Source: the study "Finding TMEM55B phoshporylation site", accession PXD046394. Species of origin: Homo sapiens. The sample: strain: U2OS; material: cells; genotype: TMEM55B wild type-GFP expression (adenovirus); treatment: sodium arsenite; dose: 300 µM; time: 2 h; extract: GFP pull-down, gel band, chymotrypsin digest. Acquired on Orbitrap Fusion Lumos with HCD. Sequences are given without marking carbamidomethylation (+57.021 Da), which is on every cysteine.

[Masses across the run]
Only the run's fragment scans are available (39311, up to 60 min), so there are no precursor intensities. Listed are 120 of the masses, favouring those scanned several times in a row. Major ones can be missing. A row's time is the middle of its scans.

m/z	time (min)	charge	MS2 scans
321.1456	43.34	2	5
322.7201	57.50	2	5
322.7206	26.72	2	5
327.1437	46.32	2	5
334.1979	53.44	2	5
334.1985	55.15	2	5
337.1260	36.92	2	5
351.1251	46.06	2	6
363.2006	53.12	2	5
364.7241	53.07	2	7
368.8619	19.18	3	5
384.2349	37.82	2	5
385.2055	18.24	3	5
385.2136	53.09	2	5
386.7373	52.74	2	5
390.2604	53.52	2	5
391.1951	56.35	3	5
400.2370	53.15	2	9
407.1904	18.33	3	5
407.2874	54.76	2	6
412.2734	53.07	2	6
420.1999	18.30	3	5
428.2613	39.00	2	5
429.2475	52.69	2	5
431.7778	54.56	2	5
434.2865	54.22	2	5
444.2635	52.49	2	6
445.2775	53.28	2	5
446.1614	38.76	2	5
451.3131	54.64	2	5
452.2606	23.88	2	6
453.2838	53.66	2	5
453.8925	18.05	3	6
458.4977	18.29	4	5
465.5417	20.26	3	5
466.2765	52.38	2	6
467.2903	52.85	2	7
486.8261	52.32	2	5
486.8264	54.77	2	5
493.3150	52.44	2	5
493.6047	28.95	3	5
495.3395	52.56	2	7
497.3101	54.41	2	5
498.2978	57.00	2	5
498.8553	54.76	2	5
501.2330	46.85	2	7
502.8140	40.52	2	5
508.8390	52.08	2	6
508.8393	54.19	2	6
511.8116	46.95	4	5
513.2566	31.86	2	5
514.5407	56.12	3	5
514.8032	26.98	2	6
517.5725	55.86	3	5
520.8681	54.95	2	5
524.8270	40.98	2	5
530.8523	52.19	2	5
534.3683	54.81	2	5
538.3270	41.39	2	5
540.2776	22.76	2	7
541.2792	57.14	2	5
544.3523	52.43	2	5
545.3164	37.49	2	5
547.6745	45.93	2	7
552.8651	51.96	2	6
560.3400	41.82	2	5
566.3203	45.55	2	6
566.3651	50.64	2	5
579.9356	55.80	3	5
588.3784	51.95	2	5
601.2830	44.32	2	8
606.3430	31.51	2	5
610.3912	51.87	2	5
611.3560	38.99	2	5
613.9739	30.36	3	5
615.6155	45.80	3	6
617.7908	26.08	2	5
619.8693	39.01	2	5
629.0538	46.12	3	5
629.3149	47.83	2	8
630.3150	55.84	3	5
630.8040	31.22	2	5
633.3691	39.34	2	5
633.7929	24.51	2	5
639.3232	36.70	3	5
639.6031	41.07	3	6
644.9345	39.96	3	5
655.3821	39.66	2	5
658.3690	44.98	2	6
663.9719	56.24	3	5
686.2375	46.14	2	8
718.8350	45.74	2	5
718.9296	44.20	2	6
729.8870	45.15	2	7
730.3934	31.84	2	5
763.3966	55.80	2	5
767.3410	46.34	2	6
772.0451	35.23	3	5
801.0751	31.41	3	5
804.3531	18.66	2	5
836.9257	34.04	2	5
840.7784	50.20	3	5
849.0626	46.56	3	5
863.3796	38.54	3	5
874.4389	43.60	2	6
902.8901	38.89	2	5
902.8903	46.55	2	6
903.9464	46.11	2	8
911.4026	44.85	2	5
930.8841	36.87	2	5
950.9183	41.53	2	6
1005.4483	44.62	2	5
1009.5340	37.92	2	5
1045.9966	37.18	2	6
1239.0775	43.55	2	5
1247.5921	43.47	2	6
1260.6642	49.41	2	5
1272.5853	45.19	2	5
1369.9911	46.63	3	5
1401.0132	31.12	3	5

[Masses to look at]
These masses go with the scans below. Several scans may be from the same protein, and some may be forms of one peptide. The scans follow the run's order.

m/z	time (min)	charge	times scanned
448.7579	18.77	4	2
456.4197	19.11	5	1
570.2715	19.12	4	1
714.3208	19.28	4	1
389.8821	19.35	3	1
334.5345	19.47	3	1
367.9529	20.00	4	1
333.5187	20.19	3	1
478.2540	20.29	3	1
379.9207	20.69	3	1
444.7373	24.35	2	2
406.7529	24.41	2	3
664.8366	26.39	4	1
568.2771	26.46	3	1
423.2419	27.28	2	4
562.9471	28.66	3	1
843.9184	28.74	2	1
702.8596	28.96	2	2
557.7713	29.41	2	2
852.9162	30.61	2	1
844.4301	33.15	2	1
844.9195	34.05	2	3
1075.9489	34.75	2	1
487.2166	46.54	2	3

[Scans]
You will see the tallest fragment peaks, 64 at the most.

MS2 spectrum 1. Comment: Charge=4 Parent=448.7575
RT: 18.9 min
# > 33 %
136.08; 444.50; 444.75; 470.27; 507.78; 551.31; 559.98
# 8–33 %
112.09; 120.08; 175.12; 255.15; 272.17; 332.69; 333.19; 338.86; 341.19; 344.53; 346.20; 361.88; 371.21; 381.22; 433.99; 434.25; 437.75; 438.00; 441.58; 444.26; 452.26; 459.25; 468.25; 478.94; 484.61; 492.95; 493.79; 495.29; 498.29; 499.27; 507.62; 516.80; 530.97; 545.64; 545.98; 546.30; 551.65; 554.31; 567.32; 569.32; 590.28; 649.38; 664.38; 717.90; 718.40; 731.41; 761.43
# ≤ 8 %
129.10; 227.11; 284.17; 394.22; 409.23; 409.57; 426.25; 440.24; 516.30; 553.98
Matched peaks: y1 at 175.12; y2 at 272.17; y4 at 470.27; y5 at 567.32; y5++ at 284.17; y6 at 664.38; y6++ at 332.69; y7 at 761.43; y7++ at 381.22; y10++ at 551.31; y12+++ at 452.26; y13+++ at 484.61; b3 at 341.19; b6++ at 346.20; b9++ at 516.30; b9+++ at 344.53; b11+++ at 409.23; b12+++ at 441.58; b14+++ at 507.62; y2-NH3 at 255.15; y9-H2O++ at 493.79; y13-NH3++ at 717.90; b9-NH3++ at 507.78; precursor-H2O++++ at 444.26; precursor-NH3++++ at 444.50; Imm-R-NH3 at 112.09; precursor-NH3++++ isotope at 444.75; b9++ isotope at 516.80; y13-NH3++ isotope at 718.40
Peptide: PSRPPRPSRPPPPTPR
Estimated confidence: 0.99
Protein: E3 ubiquitin-protein ligase Itchy homolog (ITCH, Q96J02)

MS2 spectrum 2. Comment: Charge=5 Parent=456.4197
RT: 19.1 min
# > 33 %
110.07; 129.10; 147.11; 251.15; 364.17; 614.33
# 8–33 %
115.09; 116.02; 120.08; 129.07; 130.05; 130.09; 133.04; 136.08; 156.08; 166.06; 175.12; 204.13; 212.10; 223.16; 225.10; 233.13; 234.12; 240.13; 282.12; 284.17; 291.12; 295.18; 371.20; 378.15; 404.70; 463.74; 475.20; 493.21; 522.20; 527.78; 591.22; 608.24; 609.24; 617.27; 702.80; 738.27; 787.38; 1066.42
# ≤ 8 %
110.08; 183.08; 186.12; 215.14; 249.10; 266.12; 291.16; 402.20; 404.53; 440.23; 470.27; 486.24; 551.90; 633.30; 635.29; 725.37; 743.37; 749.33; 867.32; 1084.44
Matched peaks: y1 at 147.11; y2 at 284.17; y3 at 371.20; y4 at 470.27; y6 at 614.33; y7 at 743.37; y1-H2O at 129.10; y1-NH3 at 130.09; b5-NH3 at 522.20; b6-H2O at 608.24; b7-NH3 at 738.27; b8-NH3 at 867.32; Imm-H at 110.07
Peptide: QEHSGSEEAQKPNLEGSVSHK
Estimated confidence: 0.90
Protein: Peroxisome assembly protein 26 (PEX26, Q7Z412)

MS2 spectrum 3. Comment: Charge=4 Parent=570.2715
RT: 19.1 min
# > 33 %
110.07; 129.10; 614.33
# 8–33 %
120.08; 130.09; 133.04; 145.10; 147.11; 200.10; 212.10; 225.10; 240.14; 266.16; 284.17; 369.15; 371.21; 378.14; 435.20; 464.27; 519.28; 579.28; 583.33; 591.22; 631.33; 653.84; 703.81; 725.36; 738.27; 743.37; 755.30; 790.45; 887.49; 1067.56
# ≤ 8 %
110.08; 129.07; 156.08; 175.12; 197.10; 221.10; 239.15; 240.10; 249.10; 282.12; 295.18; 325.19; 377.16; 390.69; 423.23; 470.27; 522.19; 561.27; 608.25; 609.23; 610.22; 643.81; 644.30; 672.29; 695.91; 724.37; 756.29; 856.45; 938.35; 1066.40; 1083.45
Same neutral mass as scan 2, at another charge and at about the same time. Shared peaks include that scan's y1, y2, y3, y4, y6 and y7.
Matched peaks: y1 at 147.11; y2 at 284.17; y3 at 371.21; y4 at 470.27; y6 at 614.33; y7 at 743.37; y8 at 856.45; y10 at 1067.56; b7 at 755.30; b10 at 1083.45; y1-H2O at 129.10; y1-NH3 at 130.09; y2-H2O at 266.16; y7-H2O at 725.36; y12-NH3++ at 653.84; b2-H2O at 240.10; b3-H2O at 377.16; b3-NH3 at 378.14; b5-NH3 at 522.19; b6-H2O at 608.25; b6-NH3 at 609.23; b7-NH3 at 738.27; b7-H2O++ at 369.15; b9-NH3 at 938.35; b10-NH3 at 1066.40; int(HS-CO) at 197.10; int(AQ) at 200.10; int(PN) at 212.10; int(HS) at 225.10; int(PNL) at 325.19; Imm-H at 110.07
Peptide: QEHSGSEEAQKPNLEGSVSHK
Estimated confidence: 0.99
Protein: Peroxisome assembly protein 26 (PEX26, Q7Z412)

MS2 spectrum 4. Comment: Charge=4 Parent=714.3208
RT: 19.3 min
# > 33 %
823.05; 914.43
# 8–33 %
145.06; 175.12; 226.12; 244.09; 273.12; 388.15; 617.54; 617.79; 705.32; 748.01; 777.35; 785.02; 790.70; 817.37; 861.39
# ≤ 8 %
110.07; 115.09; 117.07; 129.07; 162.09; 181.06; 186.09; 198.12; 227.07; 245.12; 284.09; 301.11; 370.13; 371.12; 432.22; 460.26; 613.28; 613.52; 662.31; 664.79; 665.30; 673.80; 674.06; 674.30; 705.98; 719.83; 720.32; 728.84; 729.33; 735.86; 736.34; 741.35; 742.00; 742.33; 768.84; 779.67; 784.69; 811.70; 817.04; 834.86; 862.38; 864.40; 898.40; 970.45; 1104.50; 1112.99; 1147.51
Matched peaks: y1 at 175.12; y3 at 432.22; y6 at 817.37; y7 at 914.43; y11++ at 735.86; y13++ at 864.40; y15+++ at 662.31; y16+++ at 705.32; y17+++ at 748.01; y18+++ at 790.70; y19+++ at 823.05; y20+++ at 861.39; b2 at 145.06; b3 at 273.12; b4 at 388.15; b19++ at 1147.51; y17-NH3++ at 1112.99; b4-H2O at 370.13; b4-NH3 at 371.12; a2 at 117.07; a3 at 245.12; int(GQ) at 186.09; int(PQ-CO) at 198.12; int(PQ) at 226.12; int(QD) at 244.09; int(GQD) at 301.11
Peptide: SGQDPQQEQEQERERDPQQEQER
Estimated confidence: 0.99
Protein: Tether containing UBX domain for GLUT4 (ASPSCR1, Q9BZE9)

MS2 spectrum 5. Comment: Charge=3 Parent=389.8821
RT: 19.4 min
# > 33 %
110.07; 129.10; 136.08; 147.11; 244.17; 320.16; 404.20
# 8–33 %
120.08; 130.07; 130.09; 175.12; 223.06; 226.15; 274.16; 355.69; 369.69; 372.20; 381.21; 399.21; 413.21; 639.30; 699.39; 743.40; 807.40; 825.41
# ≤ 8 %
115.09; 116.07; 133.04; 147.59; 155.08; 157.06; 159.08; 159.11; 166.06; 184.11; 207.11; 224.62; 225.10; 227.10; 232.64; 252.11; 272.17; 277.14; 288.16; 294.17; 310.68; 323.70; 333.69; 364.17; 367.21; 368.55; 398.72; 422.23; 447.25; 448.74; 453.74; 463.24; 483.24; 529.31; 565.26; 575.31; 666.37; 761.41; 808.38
Matched peaks: y1 at 147.11; y2 at 244.17; b2 at 294.17; b2++ at 147.59; b5 at 639.30; b5++ at 320.16; b6++ at 369.69; b7 at 825.41; b7++ at 413.21; y1-H2O at 129.10; y1-NH3 at 130.09; y2-H2O at 226.15; b2-NH3 at 277.14; b5-CH4SO at 575.31; b7-CH4SO at 761.41; b7-H2O at 807.40; b7-NH3 at 808.38; b7-H2O++ at 404.20; b8-H2O++ at 453.74; precursor-CH4SO+++ at 368.55; Imm-H at 110.07
Peptide: HRTPM[Oxidation]VSVPK
Estimated confidence: 0.99
Protein: Oxysterol-binding protein-related protein 8 (OSBPL8, Q9BZF1)

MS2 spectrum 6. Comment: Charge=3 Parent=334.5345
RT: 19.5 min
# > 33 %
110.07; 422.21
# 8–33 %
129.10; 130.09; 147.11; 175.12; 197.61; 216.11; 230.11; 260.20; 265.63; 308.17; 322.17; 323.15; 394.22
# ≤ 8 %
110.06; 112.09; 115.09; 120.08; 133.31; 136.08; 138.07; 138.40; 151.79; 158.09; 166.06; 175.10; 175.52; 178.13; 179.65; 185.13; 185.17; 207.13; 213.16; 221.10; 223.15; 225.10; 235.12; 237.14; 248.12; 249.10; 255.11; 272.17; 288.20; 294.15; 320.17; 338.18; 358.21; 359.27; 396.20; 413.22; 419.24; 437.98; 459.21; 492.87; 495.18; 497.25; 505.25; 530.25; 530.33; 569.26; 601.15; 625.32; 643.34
Matched peaks: y1 at 147.11; y2 at 260.20; y3 at 359.27; b2 at 225.10; b4 at 459.21; b4++ at 230.11; b5 at 530.25; b5++ at 265.63; b6 at 643.34; b6++ at 322.17; y1-H2O at 129.10; y1-NH3 at 130.09; b4-H2O++ at 221.10; b6-H2O at 625.32; b8-H2O++ at 419.24; a3 at 294.15; int(AL) at 185.13; int(LV-CO) at 185.17; int(PH-CO) at 207.13; int(LV) at 213.16; int(PH) at 235.12; Imm-H at 110.07
Peptide: HSPHALVLK
Estimated confidence: 0.99
Protein: Vascular endothelial growth factor receptor 3 (FLT4, P35916)

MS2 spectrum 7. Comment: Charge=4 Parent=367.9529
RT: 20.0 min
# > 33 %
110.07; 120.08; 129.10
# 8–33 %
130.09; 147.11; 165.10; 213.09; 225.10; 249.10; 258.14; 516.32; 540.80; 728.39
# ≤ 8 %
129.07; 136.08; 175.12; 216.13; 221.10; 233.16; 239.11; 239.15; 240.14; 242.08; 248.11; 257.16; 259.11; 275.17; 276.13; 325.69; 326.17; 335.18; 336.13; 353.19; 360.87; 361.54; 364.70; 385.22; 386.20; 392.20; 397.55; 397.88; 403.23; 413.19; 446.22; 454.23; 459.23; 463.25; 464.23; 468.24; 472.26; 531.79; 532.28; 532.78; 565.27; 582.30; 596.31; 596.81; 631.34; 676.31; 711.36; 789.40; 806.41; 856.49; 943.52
Matched peaks: y1 at 147.11; y2 at 275.17; y3 at 403.23; y4 at 516.32; y5 at 631.34; y6 at 728.39; y6++ at 364.70; y7 at 856.49; y8 at 943.52; y8++ at 472.26; y9++ at 540.80; y9+++ at 360.87; y1-H2O at 129.10; y1-NH3 at 130.09; y2-H2O at 257.16; y2-NH3 at 258.14; y3-H2O at 385.22; y3-NH3 at 386.20; y6-NH3 at 711.36; y9-H2O++ at 531.79; y9-NH3++ at 532.28; y10-NH3++ at 596.31; b8-H2O++ at 468.24; a2 at 233.16; int(PD) at 213.09; int(SK) at 216.13; int(HS) at 225.10; int(FQ) at 276.13; int(PDL) at 326.17; int(HSK-H2O) at 335.18; int(HSK) at 353.19; int(FQH) at 413.19; int(PDLQ) at 454.23; Imm-H at 110.07; Imm-F at 120.08
Peptide: IFQHSKPDLQQK
Estimated confidence: 0.99
Protein: NBAS subunit of NRZ tethering complex (NBAS, A2RRP1)

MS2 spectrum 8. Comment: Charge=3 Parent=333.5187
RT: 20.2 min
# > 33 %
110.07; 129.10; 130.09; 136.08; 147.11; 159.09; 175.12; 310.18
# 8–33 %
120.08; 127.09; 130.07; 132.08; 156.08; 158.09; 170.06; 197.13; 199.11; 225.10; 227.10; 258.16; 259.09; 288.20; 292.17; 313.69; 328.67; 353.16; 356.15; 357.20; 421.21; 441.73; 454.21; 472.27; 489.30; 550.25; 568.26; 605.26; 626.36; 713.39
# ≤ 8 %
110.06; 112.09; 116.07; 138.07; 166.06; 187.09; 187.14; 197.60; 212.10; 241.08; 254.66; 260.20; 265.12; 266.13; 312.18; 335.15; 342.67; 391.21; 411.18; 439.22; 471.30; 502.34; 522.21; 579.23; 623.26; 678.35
Matched peaks: y1 at 147.11; y2 at 260.20; y4 at 489.30; y5 at 626.36; y5++ at 313.69; y6 at 713.39; y6++ at 357.20; y1-H2O at 129.10; y1-NH3 at 130.09; y4-NH3 at 472.27; y7-NH3++ at 441.73; a2 at 258.16; int(SHQ-H2O) at 335.15; int(SHQ) at 353.16; int(WSH) at 411.18; int(SHQT) at 454.21; Imm-H at 110.07; Imm-W at 159.09
Peptide: VWSHQTLK
Estimated confidence: 0.99
Protein: E3 ubiquitin-protein ligase Itchy homolog (ITCH, Q96J02)

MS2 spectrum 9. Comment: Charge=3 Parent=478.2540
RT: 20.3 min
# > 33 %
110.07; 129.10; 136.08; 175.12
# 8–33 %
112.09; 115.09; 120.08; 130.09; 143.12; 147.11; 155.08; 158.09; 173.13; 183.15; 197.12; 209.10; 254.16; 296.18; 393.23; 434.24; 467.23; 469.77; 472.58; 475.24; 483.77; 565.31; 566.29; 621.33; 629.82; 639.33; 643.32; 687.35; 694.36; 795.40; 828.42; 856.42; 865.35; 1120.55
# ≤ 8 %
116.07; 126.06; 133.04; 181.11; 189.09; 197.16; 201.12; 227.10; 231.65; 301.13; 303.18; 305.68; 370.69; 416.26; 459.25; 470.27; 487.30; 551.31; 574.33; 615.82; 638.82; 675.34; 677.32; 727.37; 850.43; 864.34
Matched peaks: y1 at 175.12; y3 at 467.23; y4 at 566.29; y5 at 694.36; y6 at 795.40; y9 at 1120.55; y10++ at 638.82; b4++ at 254.16; b7++ at 434.24; b8++ at 483.77; b9++ at 565.31; b10++ at 629.82; y1-NH3 at 158.09; y5-NH3 at 677.32; b2-NH3 at 296.18; b3-NH3 at 393.23; b3-NH3++ at 197.12; b5-NH3 at 621.33; b7-NH3 at 850.43; precursor-NH3+++ at 472.58; Imm-R-NH3 at 112.09; Imm-Y at 136.08
Peptide: RRPPMTQVYER
Estimated confidence: 0.99
Protein: Interleukin-1 receptor-associated kinase 1 (IRAK1, P51617)

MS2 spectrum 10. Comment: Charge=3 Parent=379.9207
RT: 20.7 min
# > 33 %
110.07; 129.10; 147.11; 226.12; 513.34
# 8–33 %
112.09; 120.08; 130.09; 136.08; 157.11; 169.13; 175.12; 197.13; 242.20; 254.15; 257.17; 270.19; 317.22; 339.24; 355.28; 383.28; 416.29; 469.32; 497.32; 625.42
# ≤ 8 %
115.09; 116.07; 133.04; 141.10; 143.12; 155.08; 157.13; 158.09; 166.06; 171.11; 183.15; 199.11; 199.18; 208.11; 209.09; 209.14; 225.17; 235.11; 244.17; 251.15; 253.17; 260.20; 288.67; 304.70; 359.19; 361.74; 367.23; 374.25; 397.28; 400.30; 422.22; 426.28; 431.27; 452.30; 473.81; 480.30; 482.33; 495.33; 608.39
Matched peaks: y1 at 147.11; y2 at 260.20; y3 at 317.22; y4 at 416.29; y5 at 513.34; y5++ at 257.17; b2 at 270.19; b3 at 383.28; b4 at 497.32; b5 at 625.42; b6++ at 361.74; y1-H2O at 129.10; y1-NH3 at 130.09; y8-NH3++ at 426.28; b2-NH3 at 253.17; b4-NH3 at 480.30; b5-NH3 at 608.39; b5-NH3++ at 304.70; b8-NH3++ at 431.27; a2 at 242.20; a3 at 355.28; a4 at 469.32; precursor-NH3+++ at 374.25; int(GL-CO) at 143.12; int(PV-CO) at 169.13; int(GL) at 171.11; int(PV) at 197.13; int(PVG) at 254.15; int(PVGL) at 367.23; Imm-R-NH3 at 112.09
Peptide: RILNKPVGLK
Estimated confidence: 0.99
Protein: E3 ubiquitin-protein ligase Itchy homolog (ITCH, Q96J02)

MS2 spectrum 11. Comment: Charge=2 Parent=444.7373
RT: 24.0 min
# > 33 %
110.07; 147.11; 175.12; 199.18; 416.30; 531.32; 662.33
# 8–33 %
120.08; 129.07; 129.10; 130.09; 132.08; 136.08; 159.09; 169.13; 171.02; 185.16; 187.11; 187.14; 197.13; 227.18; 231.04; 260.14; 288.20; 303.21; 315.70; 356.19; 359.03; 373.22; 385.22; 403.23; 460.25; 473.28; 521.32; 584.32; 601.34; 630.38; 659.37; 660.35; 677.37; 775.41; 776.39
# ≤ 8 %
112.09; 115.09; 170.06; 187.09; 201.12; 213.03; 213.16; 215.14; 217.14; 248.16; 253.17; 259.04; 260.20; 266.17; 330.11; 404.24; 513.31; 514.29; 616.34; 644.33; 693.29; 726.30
Matched peaks: y1 at 147.11; y5 at 531.32; y6 at 660.35; y1-H2O at 129.10; y1-NH3 at 130.09; y5-H2O at 513.31; y5-NH3 at 514.29; a2 at 201.12
Peptide: DLEGVEVK
Estimated confidence: 0.75
Could also be: TWQANLR [0.15]
Protein: Histone-lysine N-methyltransferase 2C (KMT2C, Q8NEZ4), if the peptide is right

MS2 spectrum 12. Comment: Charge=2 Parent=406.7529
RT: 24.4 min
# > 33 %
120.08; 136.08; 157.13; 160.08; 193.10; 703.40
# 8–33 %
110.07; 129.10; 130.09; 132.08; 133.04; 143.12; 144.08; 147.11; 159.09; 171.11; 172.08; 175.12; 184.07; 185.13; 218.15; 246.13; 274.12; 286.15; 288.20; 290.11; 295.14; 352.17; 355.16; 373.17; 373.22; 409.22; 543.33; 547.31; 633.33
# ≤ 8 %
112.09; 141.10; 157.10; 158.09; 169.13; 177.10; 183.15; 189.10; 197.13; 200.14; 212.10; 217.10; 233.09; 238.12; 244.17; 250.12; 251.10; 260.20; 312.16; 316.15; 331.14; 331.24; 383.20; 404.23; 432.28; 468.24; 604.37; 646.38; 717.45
Matched peaks: y1 at 147.11; y2 at 260.20; y3 at 331.24; b2 at 286.15; b3 at 383.20; y1-H2O at 129.10; y1-NH3 at 130.09; Imm-R-NH3 at 112.09
Peptide: REPVAIK
Estimated confidence: 0.90
Protein: Titin (TTN, Q8WZ42)

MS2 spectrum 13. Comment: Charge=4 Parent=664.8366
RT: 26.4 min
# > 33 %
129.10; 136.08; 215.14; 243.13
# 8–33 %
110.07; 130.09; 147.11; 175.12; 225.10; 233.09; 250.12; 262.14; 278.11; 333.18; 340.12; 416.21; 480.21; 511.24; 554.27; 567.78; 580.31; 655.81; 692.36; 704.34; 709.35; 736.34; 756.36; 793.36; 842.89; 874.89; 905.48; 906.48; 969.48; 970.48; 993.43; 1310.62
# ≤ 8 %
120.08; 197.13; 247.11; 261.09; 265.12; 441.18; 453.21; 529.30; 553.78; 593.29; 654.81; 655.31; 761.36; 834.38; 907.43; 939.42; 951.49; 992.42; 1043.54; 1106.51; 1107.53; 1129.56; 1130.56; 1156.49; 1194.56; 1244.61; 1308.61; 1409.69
Matched peaks: y1 at 175.12; y4 at 580.31; y5 at 709.35; y7 at 951.49; y10 at 1310.62; y10++ at 655.81; y11 at 1409.69; b2 at 225.10; b3 at 340.12; b4 at 453.21; b9 at 907.43; b10++ at 511.24; b11++ at 567.78; int(PN[Deamidated]GGN) at 441.18; Imm-H at 110.07; Imm-Y at 136.08
Peptide: SHDLKPN[Deamidated]GGNILVTEENKEEYIR
Estimated confidence: 0.90
Protein: E3 ubiquitin-protein ligase Itchy homolog (ITCH, Q96J02)

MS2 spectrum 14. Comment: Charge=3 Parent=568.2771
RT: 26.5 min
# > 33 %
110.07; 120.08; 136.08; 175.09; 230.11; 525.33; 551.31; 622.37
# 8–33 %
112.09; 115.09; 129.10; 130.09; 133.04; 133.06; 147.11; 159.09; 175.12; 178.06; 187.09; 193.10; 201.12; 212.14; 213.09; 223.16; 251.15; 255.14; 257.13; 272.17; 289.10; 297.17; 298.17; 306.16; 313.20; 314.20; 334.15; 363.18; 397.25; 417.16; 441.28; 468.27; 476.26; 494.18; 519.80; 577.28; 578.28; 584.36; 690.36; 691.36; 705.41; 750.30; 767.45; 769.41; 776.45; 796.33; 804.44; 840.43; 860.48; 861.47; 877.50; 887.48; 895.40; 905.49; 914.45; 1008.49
Matched peaks: y1 at 147.11; y3 at 397.25; y5 at 622.37; y6 at 769.41; y7 at 840.43; b2 at 334.15; b3 at 494.18; b5 at 750.30; y1-H2O at 129.10; y1-NH3 at 130.09; y7-CH4SO at 776.45; a2 at 306.16; int(PQH) at 363.18; int(CQQ) at 417.16; int(PQHI) at 476.26; Imm-H at 110.07; Imm-F at 120.08; Imm-C(cam) at 133.04; Imm-W at 159.09
Peptide: FWCQQLAM[Oxidation]PQHIK
Estimated confidence: 0.99
Protein: E3 ubiquitin-protein ligase Itchy homolog (ITCH, Q96J02)

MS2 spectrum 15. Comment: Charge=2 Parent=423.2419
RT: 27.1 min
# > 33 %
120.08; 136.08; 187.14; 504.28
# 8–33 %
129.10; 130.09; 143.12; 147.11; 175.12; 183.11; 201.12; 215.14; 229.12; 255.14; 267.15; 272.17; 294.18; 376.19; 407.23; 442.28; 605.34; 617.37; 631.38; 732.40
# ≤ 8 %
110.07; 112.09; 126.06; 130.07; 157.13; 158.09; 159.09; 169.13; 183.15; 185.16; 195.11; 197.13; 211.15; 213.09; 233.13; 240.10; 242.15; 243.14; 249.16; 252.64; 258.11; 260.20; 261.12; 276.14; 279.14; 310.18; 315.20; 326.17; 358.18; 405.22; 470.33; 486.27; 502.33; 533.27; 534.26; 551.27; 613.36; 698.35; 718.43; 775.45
Matched peaks: y1 at 147.11; y2 at 310.18; y3 at 407.23; y4 at 504.28; y4++ at 252.64; y5 at 617.37; y6 at 732.40; b2 at 229.12; y1-H2O at 129.10; y1-NH3 at 130.09; y4-H2O at 486.27; a2 at 201.12; int(DLP) at 326.17; int(PPY) at 358.18; Imm-Y at 136.08
Peptide: LDLPPYK
Estimated confidence: 0.99
Protein: E3 ubiquitin-protein ligase Itchy homolog (ITCH, Q96J02) (or a close relative)

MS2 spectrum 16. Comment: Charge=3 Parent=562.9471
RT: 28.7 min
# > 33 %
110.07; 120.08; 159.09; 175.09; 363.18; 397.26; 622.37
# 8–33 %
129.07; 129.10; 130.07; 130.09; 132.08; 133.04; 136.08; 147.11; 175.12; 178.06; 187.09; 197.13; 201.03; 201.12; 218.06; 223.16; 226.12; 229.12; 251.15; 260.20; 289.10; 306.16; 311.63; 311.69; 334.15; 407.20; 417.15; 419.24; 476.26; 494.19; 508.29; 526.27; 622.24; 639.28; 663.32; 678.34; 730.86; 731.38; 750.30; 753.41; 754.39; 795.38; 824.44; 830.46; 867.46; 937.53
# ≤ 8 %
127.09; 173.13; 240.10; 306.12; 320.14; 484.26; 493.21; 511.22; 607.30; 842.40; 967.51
Compared with scan 14, this peptide measures about 15.99 Da lighter. Shared peaks include scan 14's b2, b3, b5, y1, y3 and y5. Shifted by that mass: scan 14's y6 to 753.41, y7 to 824.44.
Matched peaks: y1 at 147.11; y2 at 260.20; y3 at 397.26; y5 at 622.37; y5++ at 311.69; y6 at 753.41; y7 at 824.44; y8 at 937.53; b2 at 334.15; b3 at 494.19; b4 at 622.24; b5 at 750.30; y1-H2O at 129.10; y1-NH3 at 130.09; y4-NH3 at 508.29; a2 at 306.16; int(HI-CO) at 223.16; int(PQ) at 226.12; int(HI) at 251.15; int(CQ) at 289.10; int(PQH) at 363.18; int(CQQ) at 417.15; int(PQHI) at 476.26; Imm-H at 110.07; Imm-F at 120.08; Imm-C(cam) at 133.04; Imm-W at 159.09
Peptide: FWCQQLAMPQHIK
Estimated confidence: 0.99
Protein: E3 ubiquitin-protein ligase Itchy homolog (ITCH, Q96J02)

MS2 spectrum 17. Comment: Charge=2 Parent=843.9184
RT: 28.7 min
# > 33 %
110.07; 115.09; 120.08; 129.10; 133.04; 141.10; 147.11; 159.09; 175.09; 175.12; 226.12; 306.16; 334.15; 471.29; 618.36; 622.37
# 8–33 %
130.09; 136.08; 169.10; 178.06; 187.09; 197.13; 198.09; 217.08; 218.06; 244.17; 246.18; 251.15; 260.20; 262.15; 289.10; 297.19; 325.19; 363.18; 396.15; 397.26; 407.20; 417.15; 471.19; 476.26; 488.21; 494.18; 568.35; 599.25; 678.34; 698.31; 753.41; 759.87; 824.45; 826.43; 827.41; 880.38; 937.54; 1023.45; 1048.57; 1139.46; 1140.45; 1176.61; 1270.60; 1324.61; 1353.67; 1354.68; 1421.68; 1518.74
The same neutral mass as scan 16, at another charge and at about the same time. The peaks in common include that scan's b3, y1, y2, y3, y5, y6, y7 and y8.
Matched peaks: y1 at 147.11; y2 at 260.20; y3 at 397.26; y5 at 622.37; y6 at 753.41; y7 at 824.45; y8 at 937.54; y11 at 1353.67; b2 at 334.15; b3 at 494.18; y1-H2O at 129.10; y1-NH3 at 130.09; y9-NH3 at 1048.57; y10-NH3 at 1176.61; a2 at 306.16; int(PQH) at 363.18; int(PQHI) at 476.26; Imm-H at 110.07; Imm-F at 120.08; Imm-C(cam) at 133.04; Imm-W at 159.09; y11 isotope at 1354.68
Peptide: FWCQQLAMPQHIK
Estimated confidence: 0.99
Protein: E3 ubiquitin-protein ligase Itchy homolog (ITCH, Q96J02)

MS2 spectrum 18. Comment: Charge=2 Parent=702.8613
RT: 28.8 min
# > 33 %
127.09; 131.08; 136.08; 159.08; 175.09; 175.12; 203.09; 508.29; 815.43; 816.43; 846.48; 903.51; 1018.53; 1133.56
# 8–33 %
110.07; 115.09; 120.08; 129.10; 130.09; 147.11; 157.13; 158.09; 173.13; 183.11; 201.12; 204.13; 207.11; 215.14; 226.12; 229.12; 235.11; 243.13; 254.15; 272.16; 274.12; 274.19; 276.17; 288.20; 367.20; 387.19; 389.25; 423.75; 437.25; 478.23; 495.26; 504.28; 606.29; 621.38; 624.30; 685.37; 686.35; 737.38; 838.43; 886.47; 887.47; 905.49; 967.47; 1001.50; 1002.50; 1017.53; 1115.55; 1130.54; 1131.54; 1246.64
Matched peaks: y1 at 175.12; y2 at 274.19; y3 at 437.25; y4 at 508.29; y5 at 621.38; y7 at 846.48; y7++ at 423.75; y8 at 903.51; y9 at 1018.53; y10 at 1133.56; y11 at 1246.64; b2 at 159.08; b3 at 272.16; b4 at 387.19; b11 at 1131.54; y1-NH3 at 158.09; y8-NH3 at 886.47; y9-NH3 at 1001.50; y10-H2O at 1115.55; b3-H2O at 254.15; a2 at 131.08; int(LD-CO) at 201.12; int(AY-CO) at 207.11; int(LD) at 229.12; int(AY) at 235.11; Imm-Y at 136.08
Peptide: SALDN[Deamidated]GPQIAYVR
Estimated confidence: 0.99
Protein: E3 ubiquitin-protein ligase Itchy homolog (ITCH, Q96J02)

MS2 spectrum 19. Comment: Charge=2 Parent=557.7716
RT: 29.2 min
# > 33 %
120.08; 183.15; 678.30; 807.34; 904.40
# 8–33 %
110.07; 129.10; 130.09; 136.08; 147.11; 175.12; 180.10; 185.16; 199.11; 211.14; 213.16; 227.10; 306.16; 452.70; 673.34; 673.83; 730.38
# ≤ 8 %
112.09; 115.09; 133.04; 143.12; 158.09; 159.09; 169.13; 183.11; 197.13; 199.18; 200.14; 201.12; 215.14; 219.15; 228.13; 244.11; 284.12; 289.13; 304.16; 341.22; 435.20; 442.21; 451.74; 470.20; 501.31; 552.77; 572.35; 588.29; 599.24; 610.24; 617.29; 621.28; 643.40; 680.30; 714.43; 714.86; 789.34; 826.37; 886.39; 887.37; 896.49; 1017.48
Matched peaks: y1 at 175.12; y2 at 306.16; y3 at 435.20; y4 at 621.28; y5 at 678.30; y6 at 807.34; y7 at 904.40; y7++ at 452.70; y8 at 1017.48; b2 at 211.14; y1-NH3 at 158.09; y2-NH3 at 289.13; y6-H2O at 789.34; y7-H2O at 886.39; y7-NH3 at 887.37; a2 at 183.15; int(PE-CO) at 199.11; int(PE) at 227.10; int(GW) at 244.11; int(PEG) at 284.12; int(PEGWE) at 599.24; Imm-R-NH3 at 112.09; Imm-W at 159.09
Peptide: PLPEGWEMR
Estimated confidence: 0.99
Protein: E3 ubiquitin-protein ligase Itchy homolog (ITCH, Q96J02)

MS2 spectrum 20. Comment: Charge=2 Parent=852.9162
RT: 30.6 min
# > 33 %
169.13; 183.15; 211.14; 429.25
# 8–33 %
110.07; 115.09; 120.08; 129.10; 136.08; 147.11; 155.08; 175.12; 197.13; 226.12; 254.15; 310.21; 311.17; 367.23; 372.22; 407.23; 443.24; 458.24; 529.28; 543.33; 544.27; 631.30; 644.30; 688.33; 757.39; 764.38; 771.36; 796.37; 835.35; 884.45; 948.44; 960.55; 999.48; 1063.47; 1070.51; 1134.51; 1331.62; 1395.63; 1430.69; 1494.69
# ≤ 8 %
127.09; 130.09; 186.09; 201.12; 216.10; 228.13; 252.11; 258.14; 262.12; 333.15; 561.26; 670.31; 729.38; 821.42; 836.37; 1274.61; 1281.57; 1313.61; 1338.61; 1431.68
Matched peaks: y1 at 147.11; y3 at 372.22; y4 at 429.25; y5 at 544.27; y6 at 631.30; y7 at 688.33; y8 at 835.35; y9 at 948.44; y10 at 1063.47; y11 at 1134.51; y12 at 1281.57; y13 at 1338.61; y14 at 1395.63; y15 at 1494.69; y16++ at 796.37; b2 at 211.14; b3 at 310.21; b4 at 367.23; b8 at 757.39; y1-H2O at 129.10; y1-NH3 at 130.09; y2-NH3 at 258.14; y7-H2O at 670.31; y8-CH4SO at 771.36; y9-CH4SO at 884.45; y10-CH4SO at 999.48; y11-CH4SO at 1070.51; y13-CH4SO at 1274.61; y14-CH4SO at 1331.62; y15-CH4SO at 1430.69; y16-CH4SO++ at 764.38; a2 at 183.15; int(GP-CO) at 127.09; int(GP) at 155.08; int(PV-CO) at 169.13; int(PV) at 197.13; int(PQ) at 226.12; int(PVG) at 254.15; int(GGF) at 262.12; int(PVGG) at 311.17; int(GGFA) at 333.15; int(PVGGF) at 458.24; int(PVGGFA) at 529.28; Imm-F at 120.08
Peptide: LPVGGFADLM[Oxidation]GSN[Deamidated]GPQK
Estimated confidence: 0.99
Protein: E3 ubiquitin-protein ligase Itchy homolog (ITCH, Q96J02)

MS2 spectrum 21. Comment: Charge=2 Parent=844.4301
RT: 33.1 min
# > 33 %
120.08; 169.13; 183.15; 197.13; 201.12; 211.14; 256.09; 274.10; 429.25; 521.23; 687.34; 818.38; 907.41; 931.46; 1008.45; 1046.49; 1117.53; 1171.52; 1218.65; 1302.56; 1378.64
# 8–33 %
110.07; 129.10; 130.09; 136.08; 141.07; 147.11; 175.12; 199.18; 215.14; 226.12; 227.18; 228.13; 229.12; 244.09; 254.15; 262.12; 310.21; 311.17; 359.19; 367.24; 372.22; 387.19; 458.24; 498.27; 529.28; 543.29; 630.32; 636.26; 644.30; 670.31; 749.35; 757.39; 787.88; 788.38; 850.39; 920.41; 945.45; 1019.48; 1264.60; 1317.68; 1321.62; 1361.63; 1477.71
Compared with scan 20, the neutral mass is about 16.97 Da lighter. Shared peaks include that scan's b2, b3, b4, b8, y1, y3 and y4. Moved by the same mass: scan 20's y8 to 818.38, y9 to 931.46, y10 to 1046.49, y11 to 1117.53, y12 to 1264.60.
Matched peaks: y1 at 147.11; y3 at 372.22; y4 at 429.25; y5 at 543.29; y6 at 630.32; y7 at 687.34; y8 at 818.38; y9 at 931.46; y10 at 1046.49; y11 at 1117.53; y12 at 1264.60; y13 at 1321.62; y14 at 1378.64; y15 at 1477.71; y16++ at 787.88; b2 at 211.14; b3 at 310.21; b4 at 367.24; b8 at 757.39; y1-H2O at 129.10; y1-NH3 at 130.09; y7-NH3 at 670.31; y14-NH3 at 1361.63; a2 at 183.15; int(PV-CO) at 169.13; int(PV) at 197.13; int(DL-CO) at 201.12; int(PQ) at 226.12; int(DL) at 229.12; int(PVG) at 254.15; int(GGF) at 262.12; int(PVGG) at 311.17; int(PVGGF) at 458.24; int(PVGGFA) at 529.28; Imm-F at 120.08; y16++ isotope at 788.38
Peptide: LPVGGFADLMGSNGPQK
Estimated confidence: 0.99
Protein: E3 ubiquitin-protein ligase Itchy homolog (ITCH, Q96J02)
Likely also present: GTDIMYTGTLDCWR (2+), giving y1 at 175.12; b3 at 274.10; b4 at 387.19; y3 at 521.23; y4 at 636.26; y6 at 850.39; y7 at 907.41; y8 at 1008.45; y9 at 1171.52; y10 at 1302.56

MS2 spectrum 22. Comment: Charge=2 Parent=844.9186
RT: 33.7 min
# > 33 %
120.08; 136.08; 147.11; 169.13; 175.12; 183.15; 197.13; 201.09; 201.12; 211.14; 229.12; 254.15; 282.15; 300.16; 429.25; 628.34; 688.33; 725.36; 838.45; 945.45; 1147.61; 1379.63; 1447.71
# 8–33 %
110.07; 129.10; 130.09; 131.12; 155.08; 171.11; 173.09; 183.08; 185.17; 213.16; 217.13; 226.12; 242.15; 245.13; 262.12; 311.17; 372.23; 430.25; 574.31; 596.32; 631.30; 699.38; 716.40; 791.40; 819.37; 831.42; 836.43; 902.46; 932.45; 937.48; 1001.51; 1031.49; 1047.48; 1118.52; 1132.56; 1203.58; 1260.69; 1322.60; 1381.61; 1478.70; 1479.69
Against scan 21, the neutral mass is about 0.98 Da heavier. Shared peaks include scan 21's b2, y1 and y3. Moved by the same mass: scan 21's y6 to 631.30, y7 to 688.33, y8 to 819.37, y9 to 932.45, y10 to 1047.48.
Matched peaks: y1 at 147.11; y3 at 372.23; y6 at 631.30; y7 at 688.33; y8 at 819.37; y9 at 932.45; y10 at 1047.48; y11 at 1118.52; y13 at 1322.60; y14 at 1379.63; y15 at 1478.70; b2 at 211.14; b10 at 1001.51; y1-H2O at 129.10; y1-NH3 at 130.09; a2 at 183.15; int(PVG) at 254.15; int(GGF) at 262.12; int(ADL) at 300.16; int(PVGG) at 311.17; Imm-F at 120.08
Peptide: LPVGGFADLMGSN[Deamidated]GPQK
Estimated confidence: 0.98
Protein: E3 ubiquitin-protein ligase Itchy homolog (ITCH, Q96J02)

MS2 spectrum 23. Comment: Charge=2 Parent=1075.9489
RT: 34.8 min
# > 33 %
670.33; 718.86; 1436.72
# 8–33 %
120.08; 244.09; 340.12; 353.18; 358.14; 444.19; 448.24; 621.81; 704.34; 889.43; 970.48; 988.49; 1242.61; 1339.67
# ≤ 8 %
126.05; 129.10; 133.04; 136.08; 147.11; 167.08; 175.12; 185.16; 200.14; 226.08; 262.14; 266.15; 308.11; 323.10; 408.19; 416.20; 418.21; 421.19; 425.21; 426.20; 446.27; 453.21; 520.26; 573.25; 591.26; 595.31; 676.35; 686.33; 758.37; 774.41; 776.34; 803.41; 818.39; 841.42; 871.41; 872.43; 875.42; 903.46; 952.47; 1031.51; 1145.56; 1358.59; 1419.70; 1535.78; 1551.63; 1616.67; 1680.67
Matched peaks: y1 at 147.11; y2 at 262.14; y4 at 448.24; y5 at 595.31; y6 at 758.37; y12 at 1551.63; y13 at 1680.67; b2 at 244.09; b3 at 358.14; y1-H2O at 129.10; y11-CH4SO at 1358.59; y13-CH4SO at 1616.67; b2-H2O at 226.08; b3-H2O at 340.12; b4-H2O at 453.21; Imm-F at 120.08; Imm-C(cam) at 133.04; Imm-Y at 136.08
Peptide: ENNIEECDLEM[Oxidation]YFSVDK
Estimated confidence: 0.98
Protein: E3 ubiquitin-protein ligase Itchy homolog (ITCH, Q96J02)
Likely also present: VLSSSGSEAAVPSVCFLVPPPNQEAQEAVTR (3+), giving y1 at 175.12; y4 at 446.27; y7 at 774.41; b9 at 818.39; b10 at 889.43; y8 at 903.46; b11 at 988.49; y9 at 1031.51; y11 at 1242.61; y12 at 1339.67; y13 at 1436.72; y14 at 1535.78

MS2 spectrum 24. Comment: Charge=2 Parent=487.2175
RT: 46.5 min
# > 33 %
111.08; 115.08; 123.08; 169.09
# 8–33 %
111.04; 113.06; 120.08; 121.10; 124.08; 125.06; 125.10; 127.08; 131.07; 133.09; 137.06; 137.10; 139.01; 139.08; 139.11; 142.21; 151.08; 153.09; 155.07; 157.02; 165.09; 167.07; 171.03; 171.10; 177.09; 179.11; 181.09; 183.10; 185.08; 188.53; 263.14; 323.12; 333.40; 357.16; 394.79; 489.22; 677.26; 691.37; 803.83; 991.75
Matched peaks: none made
Peptide: no peptide assigned

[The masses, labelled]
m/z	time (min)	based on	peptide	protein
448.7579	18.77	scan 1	PSRPPRPSRPPPPTPR	ITCH
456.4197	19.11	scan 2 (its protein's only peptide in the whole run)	QEHSGSEEAQKPNLEGSVSHK	PEX26 (rests on one peptide)
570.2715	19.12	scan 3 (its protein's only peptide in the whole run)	QEHSGSEEAQKPNLEGSVSHK	PEX26 (rests on one peptide)
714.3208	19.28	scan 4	SGQDPQQEQEQERERDPQQEQER	ASPSCR1
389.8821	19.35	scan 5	HRTPM[Oxidation]VSVPK	OSBPL8
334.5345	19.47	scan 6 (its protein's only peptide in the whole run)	HSPHALVLK	FLT4 (rests on one peptide)
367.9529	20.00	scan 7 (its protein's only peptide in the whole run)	IFQHSKPDLQQK	NBAS (rests on one peptide)
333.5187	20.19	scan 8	VWSHQTLK	ITCH
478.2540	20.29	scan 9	RRPPMTQVYER	IRAK1
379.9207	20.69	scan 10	RILNKPVGLK	ITCH
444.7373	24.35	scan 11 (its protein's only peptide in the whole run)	DLEGVEVK (uncertain)	KMT2C, if the peptide is right (rests on one peptide)
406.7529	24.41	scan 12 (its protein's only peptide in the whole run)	REPVAIK	TTN (rests on one peptide)
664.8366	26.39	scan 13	SHDLKPN[Deamidated]GGNILVTEENKEEYIR	ITCH
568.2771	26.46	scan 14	FWCQQLAM[Oxidation]PQHIK	ITCH
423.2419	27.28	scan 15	LDLPPYK	ITCH (or a close relative)
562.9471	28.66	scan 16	FWCQQLAMPQHIK	ITCH
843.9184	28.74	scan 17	FWCQQLAMPQHIK	ITCH
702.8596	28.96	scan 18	SALDN[Deamidated]GPQIAYVR	ITCH
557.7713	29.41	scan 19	PLPEGWEMR	ITCH
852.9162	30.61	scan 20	LPVGGFADLM[Oxidation]GSN[Deamidated]GPQK	ITCH
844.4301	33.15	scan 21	LPVGGFADLMGSNGPQK	ITCH
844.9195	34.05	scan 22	LPVGGFADLMGSN[Deamidated]GPQK	ITCH
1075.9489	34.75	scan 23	ENNIEECDLEM[Oxidation]YFSVDK	ITCH
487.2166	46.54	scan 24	unknown	-

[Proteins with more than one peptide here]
- Scans 1, 8, 10, 13, 14, 15, 16, 17, 18, 19, 20, 21, 22 and 23: 10 peptides of E3 ubiquitin-protein ligase Itchy homolog (ITCH, Q96J02). These scans cover residues 83-90, 250-265, 479-487, 514-526, 537-549, 666-675, 693-709, 717-739, 837-853 and 875-881 of its 903 residues. 1 of the peptides could also come from a close relative.